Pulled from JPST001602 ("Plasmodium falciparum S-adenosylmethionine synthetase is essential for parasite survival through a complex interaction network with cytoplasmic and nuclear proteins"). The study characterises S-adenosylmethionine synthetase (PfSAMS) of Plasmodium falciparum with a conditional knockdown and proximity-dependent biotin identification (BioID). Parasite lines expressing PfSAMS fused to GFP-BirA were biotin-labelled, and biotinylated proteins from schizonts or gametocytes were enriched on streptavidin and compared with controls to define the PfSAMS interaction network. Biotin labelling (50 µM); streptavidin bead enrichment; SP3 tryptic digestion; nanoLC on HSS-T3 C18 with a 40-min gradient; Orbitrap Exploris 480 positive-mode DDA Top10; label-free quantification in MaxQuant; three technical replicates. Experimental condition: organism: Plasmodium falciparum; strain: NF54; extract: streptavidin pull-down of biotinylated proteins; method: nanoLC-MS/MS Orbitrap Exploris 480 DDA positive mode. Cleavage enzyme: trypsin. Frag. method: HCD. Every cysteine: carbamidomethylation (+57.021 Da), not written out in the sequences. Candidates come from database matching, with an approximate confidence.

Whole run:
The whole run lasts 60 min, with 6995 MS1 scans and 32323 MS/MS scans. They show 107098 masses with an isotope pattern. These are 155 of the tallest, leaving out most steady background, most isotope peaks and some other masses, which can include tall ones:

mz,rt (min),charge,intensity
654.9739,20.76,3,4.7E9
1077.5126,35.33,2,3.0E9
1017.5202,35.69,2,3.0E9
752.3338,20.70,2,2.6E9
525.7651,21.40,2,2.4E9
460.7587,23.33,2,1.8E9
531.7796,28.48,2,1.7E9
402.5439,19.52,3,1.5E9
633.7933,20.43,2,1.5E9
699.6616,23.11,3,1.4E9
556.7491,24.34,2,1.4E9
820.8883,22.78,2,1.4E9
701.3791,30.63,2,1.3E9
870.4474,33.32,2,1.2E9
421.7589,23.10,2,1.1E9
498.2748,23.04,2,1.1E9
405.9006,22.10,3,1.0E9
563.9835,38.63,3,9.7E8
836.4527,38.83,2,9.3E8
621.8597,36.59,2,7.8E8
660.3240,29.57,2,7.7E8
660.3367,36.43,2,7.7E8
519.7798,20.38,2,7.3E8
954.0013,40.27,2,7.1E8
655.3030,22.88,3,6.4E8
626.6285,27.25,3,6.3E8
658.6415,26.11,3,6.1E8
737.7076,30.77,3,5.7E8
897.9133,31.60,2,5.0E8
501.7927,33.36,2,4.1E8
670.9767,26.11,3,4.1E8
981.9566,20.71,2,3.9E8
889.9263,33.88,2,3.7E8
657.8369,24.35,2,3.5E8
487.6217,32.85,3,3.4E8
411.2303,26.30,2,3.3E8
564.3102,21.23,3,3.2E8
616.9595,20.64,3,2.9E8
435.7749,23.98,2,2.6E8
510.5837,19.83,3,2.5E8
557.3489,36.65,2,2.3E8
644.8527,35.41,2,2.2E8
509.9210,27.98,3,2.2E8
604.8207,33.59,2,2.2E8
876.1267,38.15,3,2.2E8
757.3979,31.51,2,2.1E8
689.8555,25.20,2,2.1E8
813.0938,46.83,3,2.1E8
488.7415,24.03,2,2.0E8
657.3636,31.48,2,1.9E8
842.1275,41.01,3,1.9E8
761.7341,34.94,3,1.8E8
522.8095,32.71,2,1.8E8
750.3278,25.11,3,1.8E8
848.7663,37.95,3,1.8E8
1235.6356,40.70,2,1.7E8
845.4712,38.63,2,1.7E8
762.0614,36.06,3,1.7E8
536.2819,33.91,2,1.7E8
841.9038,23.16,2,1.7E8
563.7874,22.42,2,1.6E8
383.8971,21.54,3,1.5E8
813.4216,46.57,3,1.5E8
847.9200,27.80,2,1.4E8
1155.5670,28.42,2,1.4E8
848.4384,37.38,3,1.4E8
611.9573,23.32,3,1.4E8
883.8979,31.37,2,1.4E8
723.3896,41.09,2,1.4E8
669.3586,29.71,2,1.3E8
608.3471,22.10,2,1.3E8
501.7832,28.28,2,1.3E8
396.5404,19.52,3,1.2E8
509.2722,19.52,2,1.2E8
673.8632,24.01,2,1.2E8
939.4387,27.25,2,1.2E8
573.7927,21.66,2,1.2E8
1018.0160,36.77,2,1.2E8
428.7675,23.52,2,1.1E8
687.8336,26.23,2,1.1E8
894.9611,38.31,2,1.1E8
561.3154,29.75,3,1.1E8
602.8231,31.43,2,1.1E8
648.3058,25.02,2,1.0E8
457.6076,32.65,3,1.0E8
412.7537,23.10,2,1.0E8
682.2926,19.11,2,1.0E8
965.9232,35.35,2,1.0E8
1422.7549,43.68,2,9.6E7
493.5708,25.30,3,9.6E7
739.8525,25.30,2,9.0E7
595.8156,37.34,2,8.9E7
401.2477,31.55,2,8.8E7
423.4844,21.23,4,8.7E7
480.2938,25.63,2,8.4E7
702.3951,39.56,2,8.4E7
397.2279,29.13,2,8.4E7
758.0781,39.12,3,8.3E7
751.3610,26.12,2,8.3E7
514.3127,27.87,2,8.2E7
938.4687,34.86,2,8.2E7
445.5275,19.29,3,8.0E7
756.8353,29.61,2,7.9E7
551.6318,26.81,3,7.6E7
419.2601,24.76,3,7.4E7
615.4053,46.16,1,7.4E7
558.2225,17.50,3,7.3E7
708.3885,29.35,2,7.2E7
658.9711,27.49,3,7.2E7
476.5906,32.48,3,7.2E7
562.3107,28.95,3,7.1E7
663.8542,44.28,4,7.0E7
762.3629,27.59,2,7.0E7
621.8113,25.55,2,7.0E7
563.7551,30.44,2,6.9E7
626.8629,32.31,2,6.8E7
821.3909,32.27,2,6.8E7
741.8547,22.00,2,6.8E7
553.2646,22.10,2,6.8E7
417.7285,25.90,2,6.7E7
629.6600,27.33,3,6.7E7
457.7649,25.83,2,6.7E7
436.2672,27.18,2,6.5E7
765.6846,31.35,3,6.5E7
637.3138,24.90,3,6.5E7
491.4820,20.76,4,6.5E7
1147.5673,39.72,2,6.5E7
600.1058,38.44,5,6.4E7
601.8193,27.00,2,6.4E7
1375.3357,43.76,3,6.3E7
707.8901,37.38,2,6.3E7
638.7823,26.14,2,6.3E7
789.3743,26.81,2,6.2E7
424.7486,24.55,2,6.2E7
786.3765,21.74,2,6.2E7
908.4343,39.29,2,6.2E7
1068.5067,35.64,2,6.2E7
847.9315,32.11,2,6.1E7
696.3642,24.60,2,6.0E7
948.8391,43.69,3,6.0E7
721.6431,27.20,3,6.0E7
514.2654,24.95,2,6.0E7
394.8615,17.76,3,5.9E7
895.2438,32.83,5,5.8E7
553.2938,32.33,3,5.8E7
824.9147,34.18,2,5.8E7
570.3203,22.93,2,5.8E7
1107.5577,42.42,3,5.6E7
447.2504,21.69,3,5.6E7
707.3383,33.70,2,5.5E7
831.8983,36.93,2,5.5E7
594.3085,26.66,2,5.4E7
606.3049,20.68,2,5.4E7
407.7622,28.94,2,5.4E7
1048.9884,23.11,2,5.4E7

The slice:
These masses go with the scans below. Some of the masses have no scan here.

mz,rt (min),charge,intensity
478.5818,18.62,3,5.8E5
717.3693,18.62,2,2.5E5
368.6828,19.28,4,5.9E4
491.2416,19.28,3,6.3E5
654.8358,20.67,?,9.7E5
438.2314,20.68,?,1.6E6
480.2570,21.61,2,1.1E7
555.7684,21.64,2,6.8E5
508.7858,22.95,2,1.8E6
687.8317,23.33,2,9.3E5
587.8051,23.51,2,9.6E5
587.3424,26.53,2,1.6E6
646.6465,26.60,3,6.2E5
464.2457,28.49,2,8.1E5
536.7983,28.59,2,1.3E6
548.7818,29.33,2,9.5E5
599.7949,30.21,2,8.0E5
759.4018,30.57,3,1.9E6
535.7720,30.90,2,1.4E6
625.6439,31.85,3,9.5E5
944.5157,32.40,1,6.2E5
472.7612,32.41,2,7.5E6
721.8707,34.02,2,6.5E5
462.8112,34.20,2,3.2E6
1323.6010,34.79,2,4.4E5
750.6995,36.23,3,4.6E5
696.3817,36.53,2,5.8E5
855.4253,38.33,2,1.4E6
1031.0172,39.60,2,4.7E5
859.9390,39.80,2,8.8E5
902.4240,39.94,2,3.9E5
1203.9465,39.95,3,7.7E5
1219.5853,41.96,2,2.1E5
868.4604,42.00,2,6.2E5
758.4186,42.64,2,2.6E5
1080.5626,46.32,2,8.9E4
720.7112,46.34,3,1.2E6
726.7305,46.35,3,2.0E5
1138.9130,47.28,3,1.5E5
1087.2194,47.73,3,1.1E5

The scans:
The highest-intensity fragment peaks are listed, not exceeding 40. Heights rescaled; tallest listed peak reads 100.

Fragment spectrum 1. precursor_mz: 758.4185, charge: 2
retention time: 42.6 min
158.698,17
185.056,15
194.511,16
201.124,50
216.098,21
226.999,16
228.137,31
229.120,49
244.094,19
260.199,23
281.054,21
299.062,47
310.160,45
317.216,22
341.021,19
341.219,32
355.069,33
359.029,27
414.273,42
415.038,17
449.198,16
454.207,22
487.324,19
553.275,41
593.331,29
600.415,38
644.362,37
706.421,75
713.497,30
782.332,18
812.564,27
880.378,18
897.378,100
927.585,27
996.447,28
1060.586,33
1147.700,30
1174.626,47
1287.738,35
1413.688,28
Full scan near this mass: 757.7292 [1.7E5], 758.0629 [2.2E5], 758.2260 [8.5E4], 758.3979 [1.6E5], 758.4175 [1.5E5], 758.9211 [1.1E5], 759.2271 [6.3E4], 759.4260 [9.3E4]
Putative IDs: {"IDINK[Biotin]LFEGLK": 0.90}
Peak labels: 201.124 [a2]; 229.120 [b2]; 260.199 [y2]; 317.216 [y3]; 593.331 [y5]; 644.362 [y9^2]; 706.421 [y6]; 1060.586 [y7]; 1174.626 [y8]; 1287.738 [y9]

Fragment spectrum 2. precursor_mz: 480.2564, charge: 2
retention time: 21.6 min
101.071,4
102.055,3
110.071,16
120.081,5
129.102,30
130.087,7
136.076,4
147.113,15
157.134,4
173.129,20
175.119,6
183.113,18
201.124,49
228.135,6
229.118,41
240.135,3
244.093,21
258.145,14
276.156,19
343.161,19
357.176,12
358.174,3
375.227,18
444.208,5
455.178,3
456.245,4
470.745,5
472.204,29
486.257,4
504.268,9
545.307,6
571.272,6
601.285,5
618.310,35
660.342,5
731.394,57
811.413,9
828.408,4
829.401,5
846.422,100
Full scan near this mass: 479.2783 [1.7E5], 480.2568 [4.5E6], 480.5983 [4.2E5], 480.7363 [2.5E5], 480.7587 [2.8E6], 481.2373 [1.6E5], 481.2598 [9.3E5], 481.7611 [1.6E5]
Putative IDs: {"IDINEVEK": 0.99}
Peak labels: 102.055 [immonium E]; 129.102 [y1-H2O]; 130.087 [y1-NH3]; 147.113 [y1]; 201.124 [a2]; 228.135 [internal-IN]; 229.118 [b2]; 244.093 [internal-NE]; 258.145 [y2-H2O]; 276.156 [y2]; 343.161 [internal-DIN]; 357.176 [internal-INE]; 375.227 [y3]; 456.245 [b4]; 472.204 [internal-DINE]; 486.257 [y4-H2O]; 504.268 [y4]; 601.285 [y5-NH3]; 618.310 [y5]; 731.394 [y6]; 828.408 [y7-H2O]; 829.401 [y7-NH3]; 846.422 [y7]

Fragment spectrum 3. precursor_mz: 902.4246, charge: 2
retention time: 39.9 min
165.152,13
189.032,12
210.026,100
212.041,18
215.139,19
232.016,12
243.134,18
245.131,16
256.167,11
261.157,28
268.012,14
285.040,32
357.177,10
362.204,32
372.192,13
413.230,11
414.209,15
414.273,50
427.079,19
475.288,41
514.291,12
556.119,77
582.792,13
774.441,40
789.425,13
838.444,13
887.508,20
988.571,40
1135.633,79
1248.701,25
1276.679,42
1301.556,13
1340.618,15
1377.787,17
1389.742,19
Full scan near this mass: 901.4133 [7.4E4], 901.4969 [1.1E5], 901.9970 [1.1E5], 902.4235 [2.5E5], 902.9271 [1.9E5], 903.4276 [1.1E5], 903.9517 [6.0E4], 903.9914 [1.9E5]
Putative IDs: no confident match

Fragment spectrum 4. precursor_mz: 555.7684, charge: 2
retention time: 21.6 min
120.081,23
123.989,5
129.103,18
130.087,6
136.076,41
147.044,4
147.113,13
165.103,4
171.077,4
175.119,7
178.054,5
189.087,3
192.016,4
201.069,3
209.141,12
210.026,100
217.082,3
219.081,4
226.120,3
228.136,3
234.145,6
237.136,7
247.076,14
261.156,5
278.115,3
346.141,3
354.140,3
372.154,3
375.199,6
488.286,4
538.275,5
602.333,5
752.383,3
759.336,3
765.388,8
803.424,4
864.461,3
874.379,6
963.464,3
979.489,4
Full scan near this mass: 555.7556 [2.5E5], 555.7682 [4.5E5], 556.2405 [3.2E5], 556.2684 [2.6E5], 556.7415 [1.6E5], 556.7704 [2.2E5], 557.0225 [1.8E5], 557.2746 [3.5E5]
Putative IDs: {"MDVYNINNK": 0.99}
Peak labels: 129.103 [y1-H2O]; 130.087 [y1-NH3]; 136.076 [immonium Y]; 147.113 [y1]; 219.081 [a2]; 247.076 [b2]; 261.156 [y2]; 346.141 [b3]; 375.199 [y3]; 488.286 [y4]; 602.333 [y5]; 765.388 [y6]; 864.461 [y7]; 979.489 [y8]

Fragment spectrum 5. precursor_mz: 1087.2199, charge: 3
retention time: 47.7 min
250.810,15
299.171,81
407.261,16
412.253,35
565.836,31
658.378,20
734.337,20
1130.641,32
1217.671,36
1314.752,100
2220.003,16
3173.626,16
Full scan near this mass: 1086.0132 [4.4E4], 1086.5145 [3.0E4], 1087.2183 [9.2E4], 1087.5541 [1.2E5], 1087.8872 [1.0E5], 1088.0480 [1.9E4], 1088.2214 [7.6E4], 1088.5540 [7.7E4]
Putative IDs: {"NAIIIDYNDIFNDFNYPSPVNNSVILFK": 0.60}
Peak labels: 299.171 [b3]; 407.261 [y3]; 412.253 [b4]; 565.836 [y10^2]; 1130.641 [y10]; 1217.671 [y11]; 1314.752 [y12]

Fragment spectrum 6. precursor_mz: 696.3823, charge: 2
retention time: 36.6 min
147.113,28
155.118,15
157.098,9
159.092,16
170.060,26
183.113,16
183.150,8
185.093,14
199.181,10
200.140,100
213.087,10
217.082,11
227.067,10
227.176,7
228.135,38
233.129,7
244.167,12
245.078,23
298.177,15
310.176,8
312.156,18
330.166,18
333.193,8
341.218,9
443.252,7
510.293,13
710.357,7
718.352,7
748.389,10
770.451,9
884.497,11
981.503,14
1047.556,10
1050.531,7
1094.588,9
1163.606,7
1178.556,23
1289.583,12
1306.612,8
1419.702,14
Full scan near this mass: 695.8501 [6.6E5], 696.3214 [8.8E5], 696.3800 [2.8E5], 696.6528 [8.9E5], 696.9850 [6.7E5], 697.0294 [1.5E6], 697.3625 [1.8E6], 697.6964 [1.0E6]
Putative IDs: {"SPLLGFQELYPK": 0.90}
Peak labels: 147.113 [y1]; 157.098 [a2]; 185.093 [b2]; 244.167 [y2]; 298.177 [b3]; 981.503 [y8]; 1094.588 [y9]
Probably co-isolated: NIIDTILQSDDITDEQKK [z=3] - 228.135 [b2]; 341.218 [b3]; 748.389 [y6]; 1178.556 [y10]; 1306.612 [y11]; 1419.702 [y12]

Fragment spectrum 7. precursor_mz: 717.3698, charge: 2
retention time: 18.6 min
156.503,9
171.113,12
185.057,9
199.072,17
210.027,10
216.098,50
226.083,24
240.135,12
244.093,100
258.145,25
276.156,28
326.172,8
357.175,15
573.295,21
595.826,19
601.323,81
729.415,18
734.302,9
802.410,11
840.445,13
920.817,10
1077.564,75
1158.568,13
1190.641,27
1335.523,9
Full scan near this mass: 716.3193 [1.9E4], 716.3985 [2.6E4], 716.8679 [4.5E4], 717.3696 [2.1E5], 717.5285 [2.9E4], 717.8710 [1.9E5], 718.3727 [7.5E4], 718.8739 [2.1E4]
Putative IDs: {"NEIGYQKPLDEK": 0.90}
Peak labels: 171.113 [internal-IG]; 216.098 [a2]; 226.083 [b2-H2O]; 244.093 [b2]; 258.145 [y2-H2O]; 276.156 [y2]; 326.172 [internal-PLD]; 357.175 [b3]; 595.826 [y10^2]; 601.323 [y5]; 729.415 [y6]; 840.445 [y7-NH3]; 1077.564 [y9]; 1158.568 [b10]; 1190.641 [y10]

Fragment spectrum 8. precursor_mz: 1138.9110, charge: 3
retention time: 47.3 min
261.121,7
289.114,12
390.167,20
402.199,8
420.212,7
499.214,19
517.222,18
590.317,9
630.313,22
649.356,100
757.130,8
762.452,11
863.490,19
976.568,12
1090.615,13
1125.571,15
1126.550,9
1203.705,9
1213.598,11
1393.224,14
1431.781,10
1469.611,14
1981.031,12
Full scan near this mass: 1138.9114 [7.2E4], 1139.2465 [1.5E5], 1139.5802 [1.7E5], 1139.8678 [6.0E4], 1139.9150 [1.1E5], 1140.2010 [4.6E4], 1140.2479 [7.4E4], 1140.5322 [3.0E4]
Putative IDs: {"DISSNIPYVSCFEKDDIDLLNITIPEYIK": 0.90}
Peak labels: 289.114 [internal-SSN]; 390.167 [internal-PEY]; 402.199 [internal-ISSN]; 499.214 [b5-H2O]; 517.222 [b5]; 630.313 [b6]; 649.356 [y5]; 762.452 [y6]; 863.490 [y7]; 976.568 [y8]; 1090.615 [y9]; 1203.705 [y10]; 1213.598 [y20^2]; 1393.224 [y23^2]

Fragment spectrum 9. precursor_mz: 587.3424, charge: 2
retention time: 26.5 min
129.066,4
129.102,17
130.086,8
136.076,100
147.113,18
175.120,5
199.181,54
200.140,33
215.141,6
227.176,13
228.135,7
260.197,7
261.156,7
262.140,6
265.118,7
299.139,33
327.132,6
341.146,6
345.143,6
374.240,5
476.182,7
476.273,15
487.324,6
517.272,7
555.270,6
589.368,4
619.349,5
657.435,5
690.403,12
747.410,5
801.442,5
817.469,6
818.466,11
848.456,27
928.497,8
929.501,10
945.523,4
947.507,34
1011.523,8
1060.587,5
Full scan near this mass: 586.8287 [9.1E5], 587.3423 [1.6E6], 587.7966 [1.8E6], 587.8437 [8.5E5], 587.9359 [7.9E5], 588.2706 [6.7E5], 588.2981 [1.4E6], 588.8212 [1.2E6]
Putative IDs: {"LIEQTITLDK": 0.99}
Peak labels: 129.102 [y1-H2O]; 130.086 [y1-NH3]; 147.113 [y1]; 199.181 [a2]; 227.176 [b2]; 262.140 [y2]; 476.273 [y4]; 690.403 [y6]; 801.442 [y7-NH3]; 818.466 [y7]; 929.501 [y8-H2O]; 947.507 [y8]; 1060.587 [y9]
Probably co-isolated: NIQCGILLNK [z=2] - 228.135 [b2]; 261.156 [y2]; 374.240 [y3]; 487.324 [y4]; 657.435 [y6]; 945.523 [y8]

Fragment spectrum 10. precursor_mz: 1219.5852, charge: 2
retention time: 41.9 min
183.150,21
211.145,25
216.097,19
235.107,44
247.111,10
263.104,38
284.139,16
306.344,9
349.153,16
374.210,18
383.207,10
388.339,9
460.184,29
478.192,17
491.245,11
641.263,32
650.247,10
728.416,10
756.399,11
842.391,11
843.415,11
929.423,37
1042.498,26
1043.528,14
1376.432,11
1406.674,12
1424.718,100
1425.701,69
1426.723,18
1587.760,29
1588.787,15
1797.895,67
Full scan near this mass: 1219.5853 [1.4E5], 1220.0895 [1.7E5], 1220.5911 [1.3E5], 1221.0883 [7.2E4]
Putative IDs: {"DFSQYPIYPWVISSYTTNEK": 0.90}
Peak labels: 183.150 [internal-PI-CO]; 211.145 [internal-PI]; 216.097 [internal-SQ]; 235.107 [a2]; 263.104 [b2]; 284.139 [internal-PW]; 374.210 [internal-YPI]; 383.207 [internal-PWV]; 460.184 [b4-H2O]; 478.192 [b4]; 491.245 [y4]; 641.263 [b5]; 842.391 [y7]; 929.423 [y8]; 1042.498 [y9]; 1406.674 [y12-H2O]; 1424.718 [y12]; 1587.760 [y13]; 1797.895 [y15]

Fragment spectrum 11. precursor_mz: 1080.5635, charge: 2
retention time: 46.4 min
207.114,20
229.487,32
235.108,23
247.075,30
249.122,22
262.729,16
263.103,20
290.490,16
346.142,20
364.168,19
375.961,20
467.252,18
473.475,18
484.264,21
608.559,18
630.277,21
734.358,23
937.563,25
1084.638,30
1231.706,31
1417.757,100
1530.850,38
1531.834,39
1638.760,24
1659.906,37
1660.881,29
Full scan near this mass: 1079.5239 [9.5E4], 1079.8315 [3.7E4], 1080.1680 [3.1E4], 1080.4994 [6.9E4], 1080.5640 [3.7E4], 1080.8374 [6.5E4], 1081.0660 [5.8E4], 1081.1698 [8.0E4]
Putative IDs: {"VSEGQEIGEFFLNIIHTAR": 0.90}
Peak labels: 484.264 [y4]; 630.277 [b6]; 937.563 [y8]; 1084.638 [y9]; 1231.706 [y10]; 1417.757 [y12]; 1530.850 [y13]; 1659.906 [y14]

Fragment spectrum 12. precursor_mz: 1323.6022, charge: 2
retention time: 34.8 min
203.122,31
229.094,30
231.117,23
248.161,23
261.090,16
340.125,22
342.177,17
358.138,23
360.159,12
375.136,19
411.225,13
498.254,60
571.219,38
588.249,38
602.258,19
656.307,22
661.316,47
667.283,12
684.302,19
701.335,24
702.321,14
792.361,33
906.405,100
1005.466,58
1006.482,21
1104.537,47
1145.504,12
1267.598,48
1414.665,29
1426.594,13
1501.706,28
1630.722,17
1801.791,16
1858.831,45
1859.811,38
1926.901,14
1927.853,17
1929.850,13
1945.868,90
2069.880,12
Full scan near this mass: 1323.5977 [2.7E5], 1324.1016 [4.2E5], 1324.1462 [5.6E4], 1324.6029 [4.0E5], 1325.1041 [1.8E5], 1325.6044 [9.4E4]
Putative IDs: {"VMENNISGGNESFYVVNMYSYTK": 0.99}
Peak labels: 203.122 [a2]; 229.094 [internal-NN]; 231.117 [b2]; 248.161 [y2]; 261.090 [internal-ME]; 340.125 [internal-ENN-H2O]; 342.177 [internal-NNI]; 358.138 [internal-ENN]; 360.159 [b3]; 375.136 [internal-MEN]; 411.225 [y3]; 498.254 [y4]; 571.219 [b5-NH3]; 588.249 [b5]; 661.316 [y5]; 684.302 [b6-NH3]; 701.335 [b6]; 792.361 [y6]; 906.405 [y7]; 1005.466 [y8]; 1104.537 [y9]; 1145.504 [b11]; 1267.598 [y10]; 1414.665 [y11]; 1501.706 [y12]; 1630.722 [y13]; 1801.791 [y15]; 1858.831 [y16]; 1927.853 [y17-H2O]; 1945.868 [y17]

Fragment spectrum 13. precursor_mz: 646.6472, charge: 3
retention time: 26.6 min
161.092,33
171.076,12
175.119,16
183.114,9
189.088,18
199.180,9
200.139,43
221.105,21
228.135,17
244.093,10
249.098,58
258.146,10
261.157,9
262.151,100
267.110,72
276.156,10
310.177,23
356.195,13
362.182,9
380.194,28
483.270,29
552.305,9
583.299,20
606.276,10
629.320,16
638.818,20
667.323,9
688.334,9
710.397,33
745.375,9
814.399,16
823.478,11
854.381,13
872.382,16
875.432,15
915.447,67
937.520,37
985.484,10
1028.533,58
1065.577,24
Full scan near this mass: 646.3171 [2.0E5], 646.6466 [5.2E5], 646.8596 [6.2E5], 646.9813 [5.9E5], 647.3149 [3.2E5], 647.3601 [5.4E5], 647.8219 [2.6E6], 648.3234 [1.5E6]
Putative IDs: {"TSSSSLDENLEKEIEEK": 0.60}
Peak labels: 161.092 [a2]; 171.076 [b2-H2O]; 189.088 [b2]; 258.146 [y2-H2O]; 276.156 [y2]; 629.320 [y5-H2O]; 688.334 [y11^2]; 875.432 [y15^2]
Probably co-isolated: NLQNINLPNPR [z=2] - 175.119 [y1]; 228.135 [b2]; 356.195 [b3]; 483.270 [y4]; 710.397 [y6]; 823.478 [y7]; 937.520 [y8]; 1065.577 [y9]

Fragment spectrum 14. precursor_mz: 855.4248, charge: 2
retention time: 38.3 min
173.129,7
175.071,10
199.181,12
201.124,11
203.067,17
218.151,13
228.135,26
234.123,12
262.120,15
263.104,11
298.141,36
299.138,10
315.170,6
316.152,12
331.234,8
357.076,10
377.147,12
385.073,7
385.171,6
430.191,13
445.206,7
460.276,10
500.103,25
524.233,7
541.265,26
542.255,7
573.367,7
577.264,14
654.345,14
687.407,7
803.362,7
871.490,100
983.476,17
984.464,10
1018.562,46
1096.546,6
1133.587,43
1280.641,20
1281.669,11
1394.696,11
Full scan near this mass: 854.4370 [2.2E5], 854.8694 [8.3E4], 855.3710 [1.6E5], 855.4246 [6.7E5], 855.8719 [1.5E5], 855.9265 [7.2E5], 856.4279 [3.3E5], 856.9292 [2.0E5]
Putative IDs: {"DSLNFDFPSNLEIAK": 0.99}
Peak labels: 175.071 [a2]; 201.124 [y2-NH3]; 203.067 [b2]; 218.151 [y2]; 228.135 [internal-LN]; 234.123 [internal-NF-CO]; 262.120 [internal-NF]; 263.104 [internal-FD]; 298.141 [b3-H2O]; 299.138 [internal-PSN]; 315.170 [internal-SLN]; 316.152 [b3]; 331.234 [y3]; 377.147 [internal-NFD]; 430.191 [b4]; 460.276 [y4]; 541.265 [internal-PSNLE]; 573.367 [y5]; 577.264 [b5]; 654.345 [internal-PSNLEI]; 687.407 [y6]; 871.490 [y8]; 1018.562 [y9]; 1133.587 [y10]; 1280.641 [y11]; 1394.696 [y12]

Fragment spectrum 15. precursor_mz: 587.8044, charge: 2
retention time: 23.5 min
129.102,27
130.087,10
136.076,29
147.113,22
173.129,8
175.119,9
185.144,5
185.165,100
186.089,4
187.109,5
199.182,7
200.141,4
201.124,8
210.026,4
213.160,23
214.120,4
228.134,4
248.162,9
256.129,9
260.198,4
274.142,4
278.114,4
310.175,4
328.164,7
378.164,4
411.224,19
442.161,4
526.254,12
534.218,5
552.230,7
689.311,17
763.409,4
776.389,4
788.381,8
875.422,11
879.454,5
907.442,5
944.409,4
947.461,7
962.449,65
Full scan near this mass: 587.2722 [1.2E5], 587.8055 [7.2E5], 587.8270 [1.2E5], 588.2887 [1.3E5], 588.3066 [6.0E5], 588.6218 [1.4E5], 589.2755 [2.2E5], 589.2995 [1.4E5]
Putative IDs: {"VISSVYDYTK": 0.99}
Peak labels: 129.102 [y1-H2O]; 130.087 [y1-NH3]; 136.076 [immonium Y]; 147.113 [y1]; 173.129 [internal-IS-CO]; 185.165 [a2]; 187.109 [internal-SV]; 201.124 [internal-IS]; 213.160 [b2]; 248.162 [y2]; 256.129 [internal-SSV-H2O]; 274.142 [internal-SSV]; 378.164 [internal-VYD]; 411.224 [y3]; 442.161 [internal-YDY]; 526.254 [y4]; 689.311 [y5]; 788.381 [y6]; 875.422 [y7]; 962.449 [y8]

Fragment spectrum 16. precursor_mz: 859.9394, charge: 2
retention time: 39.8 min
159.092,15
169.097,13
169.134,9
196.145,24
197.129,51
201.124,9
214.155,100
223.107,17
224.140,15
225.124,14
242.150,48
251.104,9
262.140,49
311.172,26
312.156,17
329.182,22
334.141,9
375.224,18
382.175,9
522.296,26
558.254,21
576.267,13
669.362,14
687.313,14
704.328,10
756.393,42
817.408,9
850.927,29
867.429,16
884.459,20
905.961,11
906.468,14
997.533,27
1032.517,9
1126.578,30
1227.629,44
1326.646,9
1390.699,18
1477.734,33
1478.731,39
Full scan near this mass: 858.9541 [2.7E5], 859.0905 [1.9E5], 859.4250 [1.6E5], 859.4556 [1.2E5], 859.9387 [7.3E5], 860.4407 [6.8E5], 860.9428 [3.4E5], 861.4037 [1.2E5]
Putative IDs: {"QLSYTELQSFFIDK": 0.99}
Peak labels: 201.124 [internal-LS]; 214.155 [a2]; 223.107 [internal-SY-CO]; 224.140 [b2-H2O]; 225.124 [b2-NH3]; 242.150 [b2]; 251.104 [internal-SY]; 262.140 [y2]; 311.172 [b3-H2O]; 312.156 [b3-NH3]; 329.182 [b3]; 375.224 [y3]; 382.175 [internal-SFF]; 522.296 [y4]; 576.267 [b5-NH3]; 669.362 [y5]; 704.328 [b6-H2O]; 756.393 [y6]; 817.408 [b7-H2O]; 850.927 [precursor-H2O^2]; 867.429 [y7-NH3]; 884.459 [y7]; 997.533 [y8]; 1126.578 [y9]; 1227.629 [y10]; 1326.646 [b11-H2O]; 1390.699 [y11]; 1477.734 [y12]; 1478.731 [y12 iso1]

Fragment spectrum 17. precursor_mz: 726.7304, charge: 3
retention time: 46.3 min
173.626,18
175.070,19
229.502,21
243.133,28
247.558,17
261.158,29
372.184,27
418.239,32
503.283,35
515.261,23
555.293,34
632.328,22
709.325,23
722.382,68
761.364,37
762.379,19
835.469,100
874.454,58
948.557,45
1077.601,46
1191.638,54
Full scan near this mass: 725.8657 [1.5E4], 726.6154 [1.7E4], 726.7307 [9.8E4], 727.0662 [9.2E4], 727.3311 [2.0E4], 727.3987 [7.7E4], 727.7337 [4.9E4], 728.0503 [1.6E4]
Putative IDs: {"LRPEPEIIENILEELENK": 0.99}
Peak labels: 243.133 [internal-EI]; 261.158 [y2]; 372.184 [y3-H2O]; 418.239 [b7^2]; 503.283 [y4]; 632.328 [y5]; 722.382 [b6]; 761.364 [y6]; 835.469 [b7]; 874.454 [y7]; 948.557 [b8]; 1077.601 [b9]; 1191.638 [b10]

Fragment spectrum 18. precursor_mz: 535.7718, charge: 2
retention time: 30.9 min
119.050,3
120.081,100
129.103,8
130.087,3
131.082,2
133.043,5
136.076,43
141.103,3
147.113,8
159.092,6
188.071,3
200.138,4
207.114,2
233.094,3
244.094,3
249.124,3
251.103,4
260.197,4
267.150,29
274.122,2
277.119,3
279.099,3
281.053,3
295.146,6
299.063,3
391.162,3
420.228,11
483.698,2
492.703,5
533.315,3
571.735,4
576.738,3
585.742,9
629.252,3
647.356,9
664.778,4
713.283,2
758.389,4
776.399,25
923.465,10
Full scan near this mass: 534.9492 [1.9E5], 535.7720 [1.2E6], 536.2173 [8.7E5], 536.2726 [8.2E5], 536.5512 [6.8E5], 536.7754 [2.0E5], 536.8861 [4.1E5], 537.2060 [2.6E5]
Putative IDs: {"FFENICLK": 0.99}
Peak labels: 120.081 [immonium F]; 129.103 [y1-H2O]; 130.087 [y1-NH3]; 133.043 [immonium C(cam)]; 147.113 [y1]; 244.094 [internal-EN]; 249.124 [internal-FE-CO]; 260.197 [y2]; 267.150 [a2]; 274.122 [internal-IC]; 277.119 [internal-FE]; 295.146 [b2]; 391.162 [internal-FEN]; 420.228 [y3]; 533.315 [y4]; 647.356 [y5]; 758.389 [y6-H2O]; 776.399 [y6]; 923.465 [y7]

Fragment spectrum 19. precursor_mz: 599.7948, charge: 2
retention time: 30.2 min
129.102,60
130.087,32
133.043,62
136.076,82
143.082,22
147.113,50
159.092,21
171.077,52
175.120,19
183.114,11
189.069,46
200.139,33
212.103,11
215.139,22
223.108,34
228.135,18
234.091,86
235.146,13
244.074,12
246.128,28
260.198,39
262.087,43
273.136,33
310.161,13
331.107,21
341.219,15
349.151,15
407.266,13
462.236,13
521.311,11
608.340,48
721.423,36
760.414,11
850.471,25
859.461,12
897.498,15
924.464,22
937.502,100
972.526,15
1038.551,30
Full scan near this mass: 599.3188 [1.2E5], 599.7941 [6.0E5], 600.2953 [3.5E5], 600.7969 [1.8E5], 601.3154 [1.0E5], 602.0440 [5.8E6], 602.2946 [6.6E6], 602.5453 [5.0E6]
Putative IDs: {"CTSELSNFLK": 0.99}
Peak labels: 129.102 [y1-H2O]; 130.087 [y1-NH3]; 133.043 [a1]; 147.113 [y1]; 234.091 [a2]; 244.074 [b2-H2O]; 260.198 [y2]; 262.087 [b2]; 331.107 [b3-H2O]; 349.151 [internal-SNF]; 407.266 [y3]; 462.236 [internal-LSNF]; 521.311 [y4]; 608.340 [y5]; 721.423 [y6]; 850.471 [y7]; 937.502 [y8]; 1038.551 [y9]

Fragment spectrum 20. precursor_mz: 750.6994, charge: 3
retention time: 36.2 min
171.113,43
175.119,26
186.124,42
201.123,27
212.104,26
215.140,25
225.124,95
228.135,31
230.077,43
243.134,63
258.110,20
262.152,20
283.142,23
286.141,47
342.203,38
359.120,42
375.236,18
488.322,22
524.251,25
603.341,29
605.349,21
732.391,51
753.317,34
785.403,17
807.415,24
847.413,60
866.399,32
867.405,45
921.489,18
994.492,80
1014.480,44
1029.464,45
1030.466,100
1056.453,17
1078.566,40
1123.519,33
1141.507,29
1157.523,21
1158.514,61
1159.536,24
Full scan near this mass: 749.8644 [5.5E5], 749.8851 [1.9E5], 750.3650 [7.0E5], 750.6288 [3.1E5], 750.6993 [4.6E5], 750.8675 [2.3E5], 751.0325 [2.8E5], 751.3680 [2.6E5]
Putative IDs: {"NDEIGKELDLEFDEDIISR": 0.99}
Peak labels: 175.119 [y1]; 230.077 [b2]; 262.152 [y2]; 342.203 [internal-LDL]; 359.120 [b3]; 375.236 [y3]; 488.322 [y4]; 603.341 [y5]; 732.391 [y6]; 847.413 [y7]; 994.492 [y8]; 1014.480 [b9]; 1029.464 [b18-H2O^2]; 1123.519 [y9]

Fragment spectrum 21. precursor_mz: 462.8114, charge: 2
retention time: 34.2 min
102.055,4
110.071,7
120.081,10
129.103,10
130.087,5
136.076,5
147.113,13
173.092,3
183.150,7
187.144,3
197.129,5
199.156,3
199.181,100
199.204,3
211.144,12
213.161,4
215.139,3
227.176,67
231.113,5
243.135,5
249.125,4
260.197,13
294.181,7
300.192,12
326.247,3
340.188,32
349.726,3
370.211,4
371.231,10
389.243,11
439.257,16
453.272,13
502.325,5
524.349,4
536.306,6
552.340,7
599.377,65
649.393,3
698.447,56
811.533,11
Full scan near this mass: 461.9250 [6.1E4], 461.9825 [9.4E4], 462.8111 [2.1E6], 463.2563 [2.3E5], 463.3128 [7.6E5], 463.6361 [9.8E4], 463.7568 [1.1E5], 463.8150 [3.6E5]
Putative IDs: {"IIVPIEIK": 0.99}
Peak labels: 102.055 [immonium E]; 129.103 [y1-H2O]; 130.087 [y1-NH3]; 147.113 [y1]; 183.150 [internal-PI-CO]; 197.129 [internal-VP]; 199.181 [a2]; 211.144 [internal-PI]; 213.161 [internal-IV]; 215.139 [internal-IE-CO]; 227.176 [b2]; 243.135 [internal-IE]; 260.197 [y2]; 300.192 [y5^2]; 326.247 [b3]; 340.188 [internal-PIE]; 349.726 [y6^2]; 371.231 [y3-H2O]; 389.243 [y3]; 439.257 [internal-VPIE]; 453.272 [internal-PIEI]; 502.325 [y4]; 599.377 [y5]; 698.447 [y6]; 811.533 [y7]

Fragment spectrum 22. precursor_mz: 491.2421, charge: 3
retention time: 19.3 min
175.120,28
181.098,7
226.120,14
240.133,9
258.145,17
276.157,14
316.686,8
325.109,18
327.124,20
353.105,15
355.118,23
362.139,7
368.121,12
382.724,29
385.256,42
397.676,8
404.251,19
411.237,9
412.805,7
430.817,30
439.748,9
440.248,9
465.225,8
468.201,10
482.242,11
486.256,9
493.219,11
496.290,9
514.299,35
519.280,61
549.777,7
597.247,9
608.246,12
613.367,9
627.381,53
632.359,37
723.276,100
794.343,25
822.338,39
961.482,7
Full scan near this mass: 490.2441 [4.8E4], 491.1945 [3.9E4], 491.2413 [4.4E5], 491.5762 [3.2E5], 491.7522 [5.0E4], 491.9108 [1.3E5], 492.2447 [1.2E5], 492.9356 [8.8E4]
Putative IDs: {"EPFHDDVIDKEK": 0.99}
Peak labels: 258.145 [y2-H2O]; 276.157 [y2]; 316.686 [y5^2]; 362.139 [b6-H2O^2]; 368.121 [internal-HDD]; 404.251 [y3]; 486.256 [internal-IDKE]; 493.219 [b4-H2O]; 519.280 [y4]; 549.777 [y9^2]; 608.246 [b5-H2O]; 632.359 [y5]; 723.276 [b6-H2O]; 822.338 [b7-H2O]; 961.482 [y8]

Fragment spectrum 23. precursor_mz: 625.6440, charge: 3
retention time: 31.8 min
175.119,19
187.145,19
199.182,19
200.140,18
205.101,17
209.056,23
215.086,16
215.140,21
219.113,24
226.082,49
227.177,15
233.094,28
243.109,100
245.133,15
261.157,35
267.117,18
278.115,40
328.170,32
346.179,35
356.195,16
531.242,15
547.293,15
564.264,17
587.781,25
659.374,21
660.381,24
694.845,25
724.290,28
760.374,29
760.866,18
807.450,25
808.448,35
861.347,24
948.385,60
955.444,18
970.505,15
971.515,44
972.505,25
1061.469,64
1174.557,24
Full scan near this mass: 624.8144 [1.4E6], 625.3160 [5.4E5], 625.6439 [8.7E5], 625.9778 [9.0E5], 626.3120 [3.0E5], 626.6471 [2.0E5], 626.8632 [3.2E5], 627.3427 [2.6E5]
Putative IDs: {"NQIMTLILSHCSSENK": 0.99}
Peak labels: 187.145 [internal-TL-CO]; 199.182 [internal-LI-CO]; 205.101 [internal-MT-CO]; 215.086 [internal-MT-H2O]; 215.140 [internal-TL]; 226.082 [b2-NH3]; 227.177 [internal-LI]; 233.094 [internal-MT]; 243.109 [b2]; 245.133 [internal-IM]; 261.157 [y2]; 328.170 [internal-IMT-H2O]; 346.179 [internal-IMT]; 356.195 [b3]; 531.242 [y9^2]; 564.264 [y5]; 587.781 [y10^2]; 694.845 [y12^2]; 724.290 [y6]; 760.374 [y13^2]; 861.347 [y7]; 948.385 [y8]; 1061.469 [y9]; 1174.557 [y10]

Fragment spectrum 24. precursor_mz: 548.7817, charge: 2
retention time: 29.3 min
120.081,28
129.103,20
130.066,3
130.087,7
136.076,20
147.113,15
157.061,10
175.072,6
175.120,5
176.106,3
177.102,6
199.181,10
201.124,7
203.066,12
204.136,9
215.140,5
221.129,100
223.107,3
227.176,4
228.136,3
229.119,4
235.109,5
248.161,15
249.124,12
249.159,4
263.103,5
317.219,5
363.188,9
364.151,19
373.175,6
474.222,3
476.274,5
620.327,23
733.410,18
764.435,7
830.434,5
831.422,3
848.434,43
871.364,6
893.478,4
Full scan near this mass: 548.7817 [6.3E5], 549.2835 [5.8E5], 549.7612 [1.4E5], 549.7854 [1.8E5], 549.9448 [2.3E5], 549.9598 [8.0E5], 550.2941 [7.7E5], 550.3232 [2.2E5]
Putative IDs: {"TFDLGSLDTK": 0.99}
Peak labels: 120.081 [immonium F]; 129.103 [y1-H2O]; 130.087 [y1-NH3]; 147.113 [y1]; 201.124 [internal-SL]; 221.129 [a2]; 229.119 [internal-DL]; 235.109 [internal-FD-CO]; 248.161 [y2]; 249.124 [b2]; 263.103 [internal-FD]; 363.188 [y3]; 364.151 [b3]; 373.175 [internal-DLGS]; 476.274 [y4]; 620.327 [y6]; 733.410 [y7]; 830.434 [y8-H2O]; 848.434 [y8]

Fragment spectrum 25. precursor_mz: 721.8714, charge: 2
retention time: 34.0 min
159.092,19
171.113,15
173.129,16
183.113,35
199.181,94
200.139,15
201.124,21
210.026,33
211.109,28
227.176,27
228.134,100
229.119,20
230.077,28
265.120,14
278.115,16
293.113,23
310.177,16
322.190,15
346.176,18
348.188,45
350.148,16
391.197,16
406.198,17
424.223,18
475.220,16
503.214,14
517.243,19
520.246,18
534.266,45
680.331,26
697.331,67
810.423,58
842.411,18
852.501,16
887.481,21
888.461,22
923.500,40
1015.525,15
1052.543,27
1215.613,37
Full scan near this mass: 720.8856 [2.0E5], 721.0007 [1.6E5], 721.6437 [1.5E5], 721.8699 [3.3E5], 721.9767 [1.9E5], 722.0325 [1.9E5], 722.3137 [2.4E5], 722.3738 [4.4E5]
Putative IDs: {"LNYELIYWNSK": 0.99}
Peak labels: 159.092 [immonium W]; 199.181 [internal-LI-CO]; 200.139 [a2]; 211.109 [b2-NH3]; 227.176 [internal-LI]; 228.134 [b2]; 265.120 [internal-YE-CO]; 278.115 [internal-NY]; 293.113 [internal-YE]; 348.188 [y3]; 350.148 [internal-YW]; 391.197 [b3]; 406.198 [internal-YEL]; 503.214 [b4-NH3]; 517.243 [y4-NH3]; 520.246 [b4]; 534.266 [y4]; 697.331 [y5]; 810.423 [y6]; 923.500 [y7]; 1052.543 [y8]; 1215.613 [y9]

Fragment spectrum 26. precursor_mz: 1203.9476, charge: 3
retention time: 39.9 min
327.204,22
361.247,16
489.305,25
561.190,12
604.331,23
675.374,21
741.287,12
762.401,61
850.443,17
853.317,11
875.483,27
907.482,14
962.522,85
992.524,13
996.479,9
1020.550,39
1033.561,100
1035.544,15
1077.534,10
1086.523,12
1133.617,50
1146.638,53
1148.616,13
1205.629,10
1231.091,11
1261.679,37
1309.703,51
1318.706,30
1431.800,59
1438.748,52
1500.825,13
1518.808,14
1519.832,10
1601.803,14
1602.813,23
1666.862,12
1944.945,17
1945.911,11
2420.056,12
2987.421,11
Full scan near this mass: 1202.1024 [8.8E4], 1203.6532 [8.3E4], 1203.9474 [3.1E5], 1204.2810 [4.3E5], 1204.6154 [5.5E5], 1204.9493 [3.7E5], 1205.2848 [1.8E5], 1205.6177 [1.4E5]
Putative IDs: {"VQVLEGHSGIIQGISFDNNYEYLASLSADQTLK": 0.99}
Peak labels: 327.204 [b3]; 361.247 [y3]; 489.305 [y4]; 604.331 [y5]; 675.374 [y6]; 762.401 [y7]; 850.443 [b8]; 875.483 [y8]; 962.522 [y9]; 996.479 [b19-NH3^2]; 1020.550 [b10]; 1033.561 [y10]; 1077.534 [b20-H2O^2]; 1086.523 [b20^2]; 1133.617 [b11]; 1146.638 [y11]; 1261.679 [b12]; 1309.703 [y12]; 1318.706 [b13]; 1431.800 [b14]; 1438.748 [y13]; 1500.825 [b15-H2O]; 1518.808 [b15]; 1601.803 [y14]; 1602.813 [y14 iso1]; 1944.945 [y17]

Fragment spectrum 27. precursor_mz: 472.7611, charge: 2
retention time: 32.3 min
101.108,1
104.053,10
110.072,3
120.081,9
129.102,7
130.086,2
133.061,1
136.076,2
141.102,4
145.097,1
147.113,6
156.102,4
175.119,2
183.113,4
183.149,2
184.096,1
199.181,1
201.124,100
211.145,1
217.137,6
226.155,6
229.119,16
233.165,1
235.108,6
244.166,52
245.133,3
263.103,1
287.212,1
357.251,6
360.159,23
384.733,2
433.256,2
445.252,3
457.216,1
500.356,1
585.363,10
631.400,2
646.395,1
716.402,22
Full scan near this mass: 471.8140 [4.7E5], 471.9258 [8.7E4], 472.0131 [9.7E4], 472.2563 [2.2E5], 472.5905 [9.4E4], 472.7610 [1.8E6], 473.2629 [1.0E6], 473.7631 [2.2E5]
Putative IDs: {"DIMLDIPK": 0.99}
Peak labels: 101.108 [immonium K]; 104.053 [immonium M]; 129.102 [y1-H2O]; 130.086 [y1-NH3]; 147.113 [y1]; 183.149 [internal-IP-CO]; 201.124 [a2]; 211.145 [internal-IP]; 217.137 [internal-IM-CO]; 226.155 [y2-H2O]; 229.119 [b2]; 244.166 [y2]; 245.133 [internal-IM]; 357.251 [y3]; 360.159 [b3]; 585.363 [y5]; 716.402 [y6]

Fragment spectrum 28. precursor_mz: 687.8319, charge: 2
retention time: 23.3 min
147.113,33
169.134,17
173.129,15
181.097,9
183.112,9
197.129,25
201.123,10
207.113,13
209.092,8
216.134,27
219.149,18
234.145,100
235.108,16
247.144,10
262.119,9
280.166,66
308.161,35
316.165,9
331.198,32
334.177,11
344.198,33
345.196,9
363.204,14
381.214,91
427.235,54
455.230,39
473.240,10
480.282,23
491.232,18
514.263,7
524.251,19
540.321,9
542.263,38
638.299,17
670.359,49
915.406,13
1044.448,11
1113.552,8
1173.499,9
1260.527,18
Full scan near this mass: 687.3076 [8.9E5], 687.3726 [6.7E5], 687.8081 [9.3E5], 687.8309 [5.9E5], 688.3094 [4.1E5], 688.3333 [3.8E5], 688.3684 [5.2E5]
Putative IDs: no confident match

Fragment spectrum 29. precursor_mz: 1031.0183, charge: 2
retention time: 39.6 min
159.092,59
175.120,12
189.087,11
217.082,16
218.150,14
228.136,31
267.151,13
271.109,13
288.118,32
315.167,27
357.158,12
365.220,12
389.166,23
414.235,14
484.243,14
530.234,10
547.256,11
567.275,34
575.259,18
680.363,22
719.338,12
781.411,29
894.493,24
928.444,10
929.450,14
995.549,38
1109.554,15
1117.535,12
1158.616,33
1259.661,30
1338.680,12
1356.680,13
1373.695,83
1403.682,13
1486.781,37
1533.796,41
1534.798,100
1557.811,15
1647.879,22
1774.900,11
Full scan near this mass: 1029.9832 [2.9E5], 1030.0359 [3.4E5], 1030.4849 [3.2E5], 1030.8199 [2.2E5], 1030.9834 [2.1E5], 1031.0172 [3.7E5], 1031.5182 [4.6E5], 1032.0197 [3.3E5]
Putative IDs: {"WTSEAINTYTLTLSDFAK": 0.99}
Peak labels: 159.092 [immonium W]; 189.087 [internal-TS]; 217.082 [internal-SE]; 218.150 [y2]; 228.136 [internal-IN]; 288.118 [internal-SEA]; 357.158 [b3-H2O]; 365.220 [y3]; 389.166 [internal-TSEA]; 567.275 [y5]; 680.363 [y6]; 781.411 [y7]; 894.493 [y8]; 929.450 [y17-NH3^2]; 995.549 [y9]; 1158.616 [y10]; 1259.661 [y11]; 1356.680 [y12-NH3]; 1373.695 [y12]; 1486.781 [y13]; 1557.811 [y14]

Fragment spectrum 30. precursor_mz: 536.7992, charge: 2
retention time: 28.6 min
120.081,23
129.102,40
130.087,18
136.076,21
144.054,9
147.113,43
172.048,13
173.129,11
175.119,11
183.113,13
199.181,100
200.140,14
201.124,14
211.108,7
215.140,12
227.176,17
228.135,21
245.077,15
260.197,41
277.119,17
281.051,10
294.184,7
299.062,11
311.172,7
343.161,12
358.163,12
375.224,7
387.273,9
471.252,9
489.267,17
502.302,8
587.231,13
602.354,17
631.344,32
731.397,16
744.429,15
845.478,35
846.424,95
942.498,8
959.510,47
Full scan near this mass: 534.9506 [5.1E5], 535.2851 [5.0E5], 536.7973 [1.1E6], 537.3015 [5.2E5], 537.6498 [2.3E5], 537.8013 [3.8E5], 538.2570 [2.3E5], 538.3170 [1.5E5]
Putative IDs: {"LLDEINDLK": 0.99}
Peak labels: 129.102 [y1-H2O]; 130.087 [y1-NH3]; 147.113 [y1]; 199.181 [a2]; 200.140 [internal-IN-CO]; 227.176 [b2]; 228.135 [internal-IN]; 245.077 [internal-DE]; 260.197 [y2]; 343.161 [internal-IND]; 358.163 [internal-LDE]; 375.224 [y3]; 471.252 [b4]; 489.267 [y4]; 602.354 [y5]; 731.397 [y6]; 846.424 [y7]; 959.510 [y8]

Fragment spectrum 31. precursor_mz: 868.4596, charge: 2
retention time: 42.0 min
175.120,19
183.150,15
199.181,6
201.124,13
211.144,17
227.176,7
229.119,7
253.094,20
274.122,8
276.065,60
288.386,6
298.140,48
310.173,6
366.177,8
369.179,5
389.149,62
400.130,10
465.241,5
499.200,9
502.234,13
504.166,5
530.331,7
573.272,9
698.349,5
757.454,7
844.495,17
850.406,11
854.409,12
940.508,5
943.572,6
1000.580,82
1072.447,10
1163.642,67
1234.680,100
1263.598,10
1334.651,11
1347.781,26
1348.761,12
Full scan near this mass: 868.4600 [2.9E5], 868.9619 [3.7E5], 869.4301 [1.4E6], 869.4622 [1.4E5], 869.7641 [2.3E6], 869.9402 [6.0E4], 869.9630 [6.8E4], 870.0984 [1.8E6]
Putative IDs: {"DCLIAYGVSNLLLER": 0.99}
Peak labels: 175.120 [y1]; 199.181 [internal-LI-CO]; 227.176 [internal-LI]; 274.122 [internal-CL]; 276.065 [b2]; 389.149 [b3]; 502.234 [b4]; 530.331 [y4]; 573.272 [b5]; 757.454 [y6]; 844.495 [y7]; 1000.580 [y9]; 1163.642 [y10]; 1234.680 [y11]; 1347.781 [y12]
Probably co-isolated: DHM[Oxidation]VLLEFVTAAGITHGMDELYK [z=3] - 253.094 [b2]; 400.130 [b3]; 499.200 [b4]; 854.409 [b7]; 1263.598 [y11]; 1334.651 [y12]

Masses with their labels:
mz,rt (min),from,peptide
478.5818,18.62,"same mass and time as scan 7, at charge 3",NEIGYQKPLDEK
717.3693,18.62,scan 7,NEIGYQKPLDEK
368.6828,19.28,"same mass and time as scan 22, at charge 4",EPFHDDVIDKEK
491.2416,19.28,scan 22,EPFHDDVIDKEK
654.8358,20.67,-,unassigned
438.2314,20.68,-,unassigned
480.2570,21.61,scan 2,IDINEVEK
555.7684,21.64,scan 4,MDVYNINNK
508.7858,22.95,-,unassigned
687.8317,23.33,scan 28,unassigned
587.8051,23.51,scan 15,VISSVYDYTK
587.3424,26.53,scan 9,LIEQTITLDK
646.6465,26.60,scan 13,TSSSSLDENLEKEIEEK (uncertain)
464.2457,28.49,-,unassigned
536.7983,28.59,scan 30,LLDEINDLK
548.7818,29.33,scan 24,TFDLGSLDTK
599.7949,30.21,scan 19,CTSELSNFLK
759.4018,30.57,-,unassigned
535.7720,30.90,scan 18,FFENICLK
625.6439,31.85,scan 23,NQIMTLILSHCSSENK
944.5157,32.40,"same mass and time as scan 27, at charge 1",DIMLDIPK
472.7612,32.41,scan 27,DIMLDIPK
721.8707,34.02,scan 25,LNYELIYWNSK
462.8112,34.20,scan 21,IIVPIEIK
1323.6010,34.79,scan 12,VMENNISGGNESFYVVNMYSYTK
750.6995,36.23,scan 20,NDEIGKELDLEFDEDIISR
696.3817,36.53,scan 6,SPLLGFQELYPK
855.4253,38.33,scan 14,DSLNFDFPSNLEIAK
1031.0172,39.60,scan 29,WTSEAINTYTLTLSDFAK
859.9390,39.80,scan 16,QLSYTELQSFFIDK
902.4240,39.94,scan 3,unassigned
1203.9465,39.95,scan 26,VQVLEGHSGIIQGISFDNNYEYLASLSADQTLK
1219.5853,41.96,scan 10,DFSQYPIYPWVISSYTTNEK
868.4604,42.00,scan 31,DCLIAYGVSNLLLER
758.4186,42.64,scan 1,IDINK[Biotin]LFEGLK
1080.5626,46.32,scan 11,VSEGQEIGEFFLNIIHTAR
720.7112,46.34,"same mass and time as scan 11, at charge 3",VSEGQEIGEFFLNIIHTAR
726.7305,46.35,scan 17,LRPEPEIIENILEELENK
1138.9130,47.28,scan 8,DISSNIPYVSCFEKDDIDLLNITIPEYIK
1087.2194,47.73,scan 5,NAIIIDYNDIFNDFNYPSPVNNSVILFK (uncertain)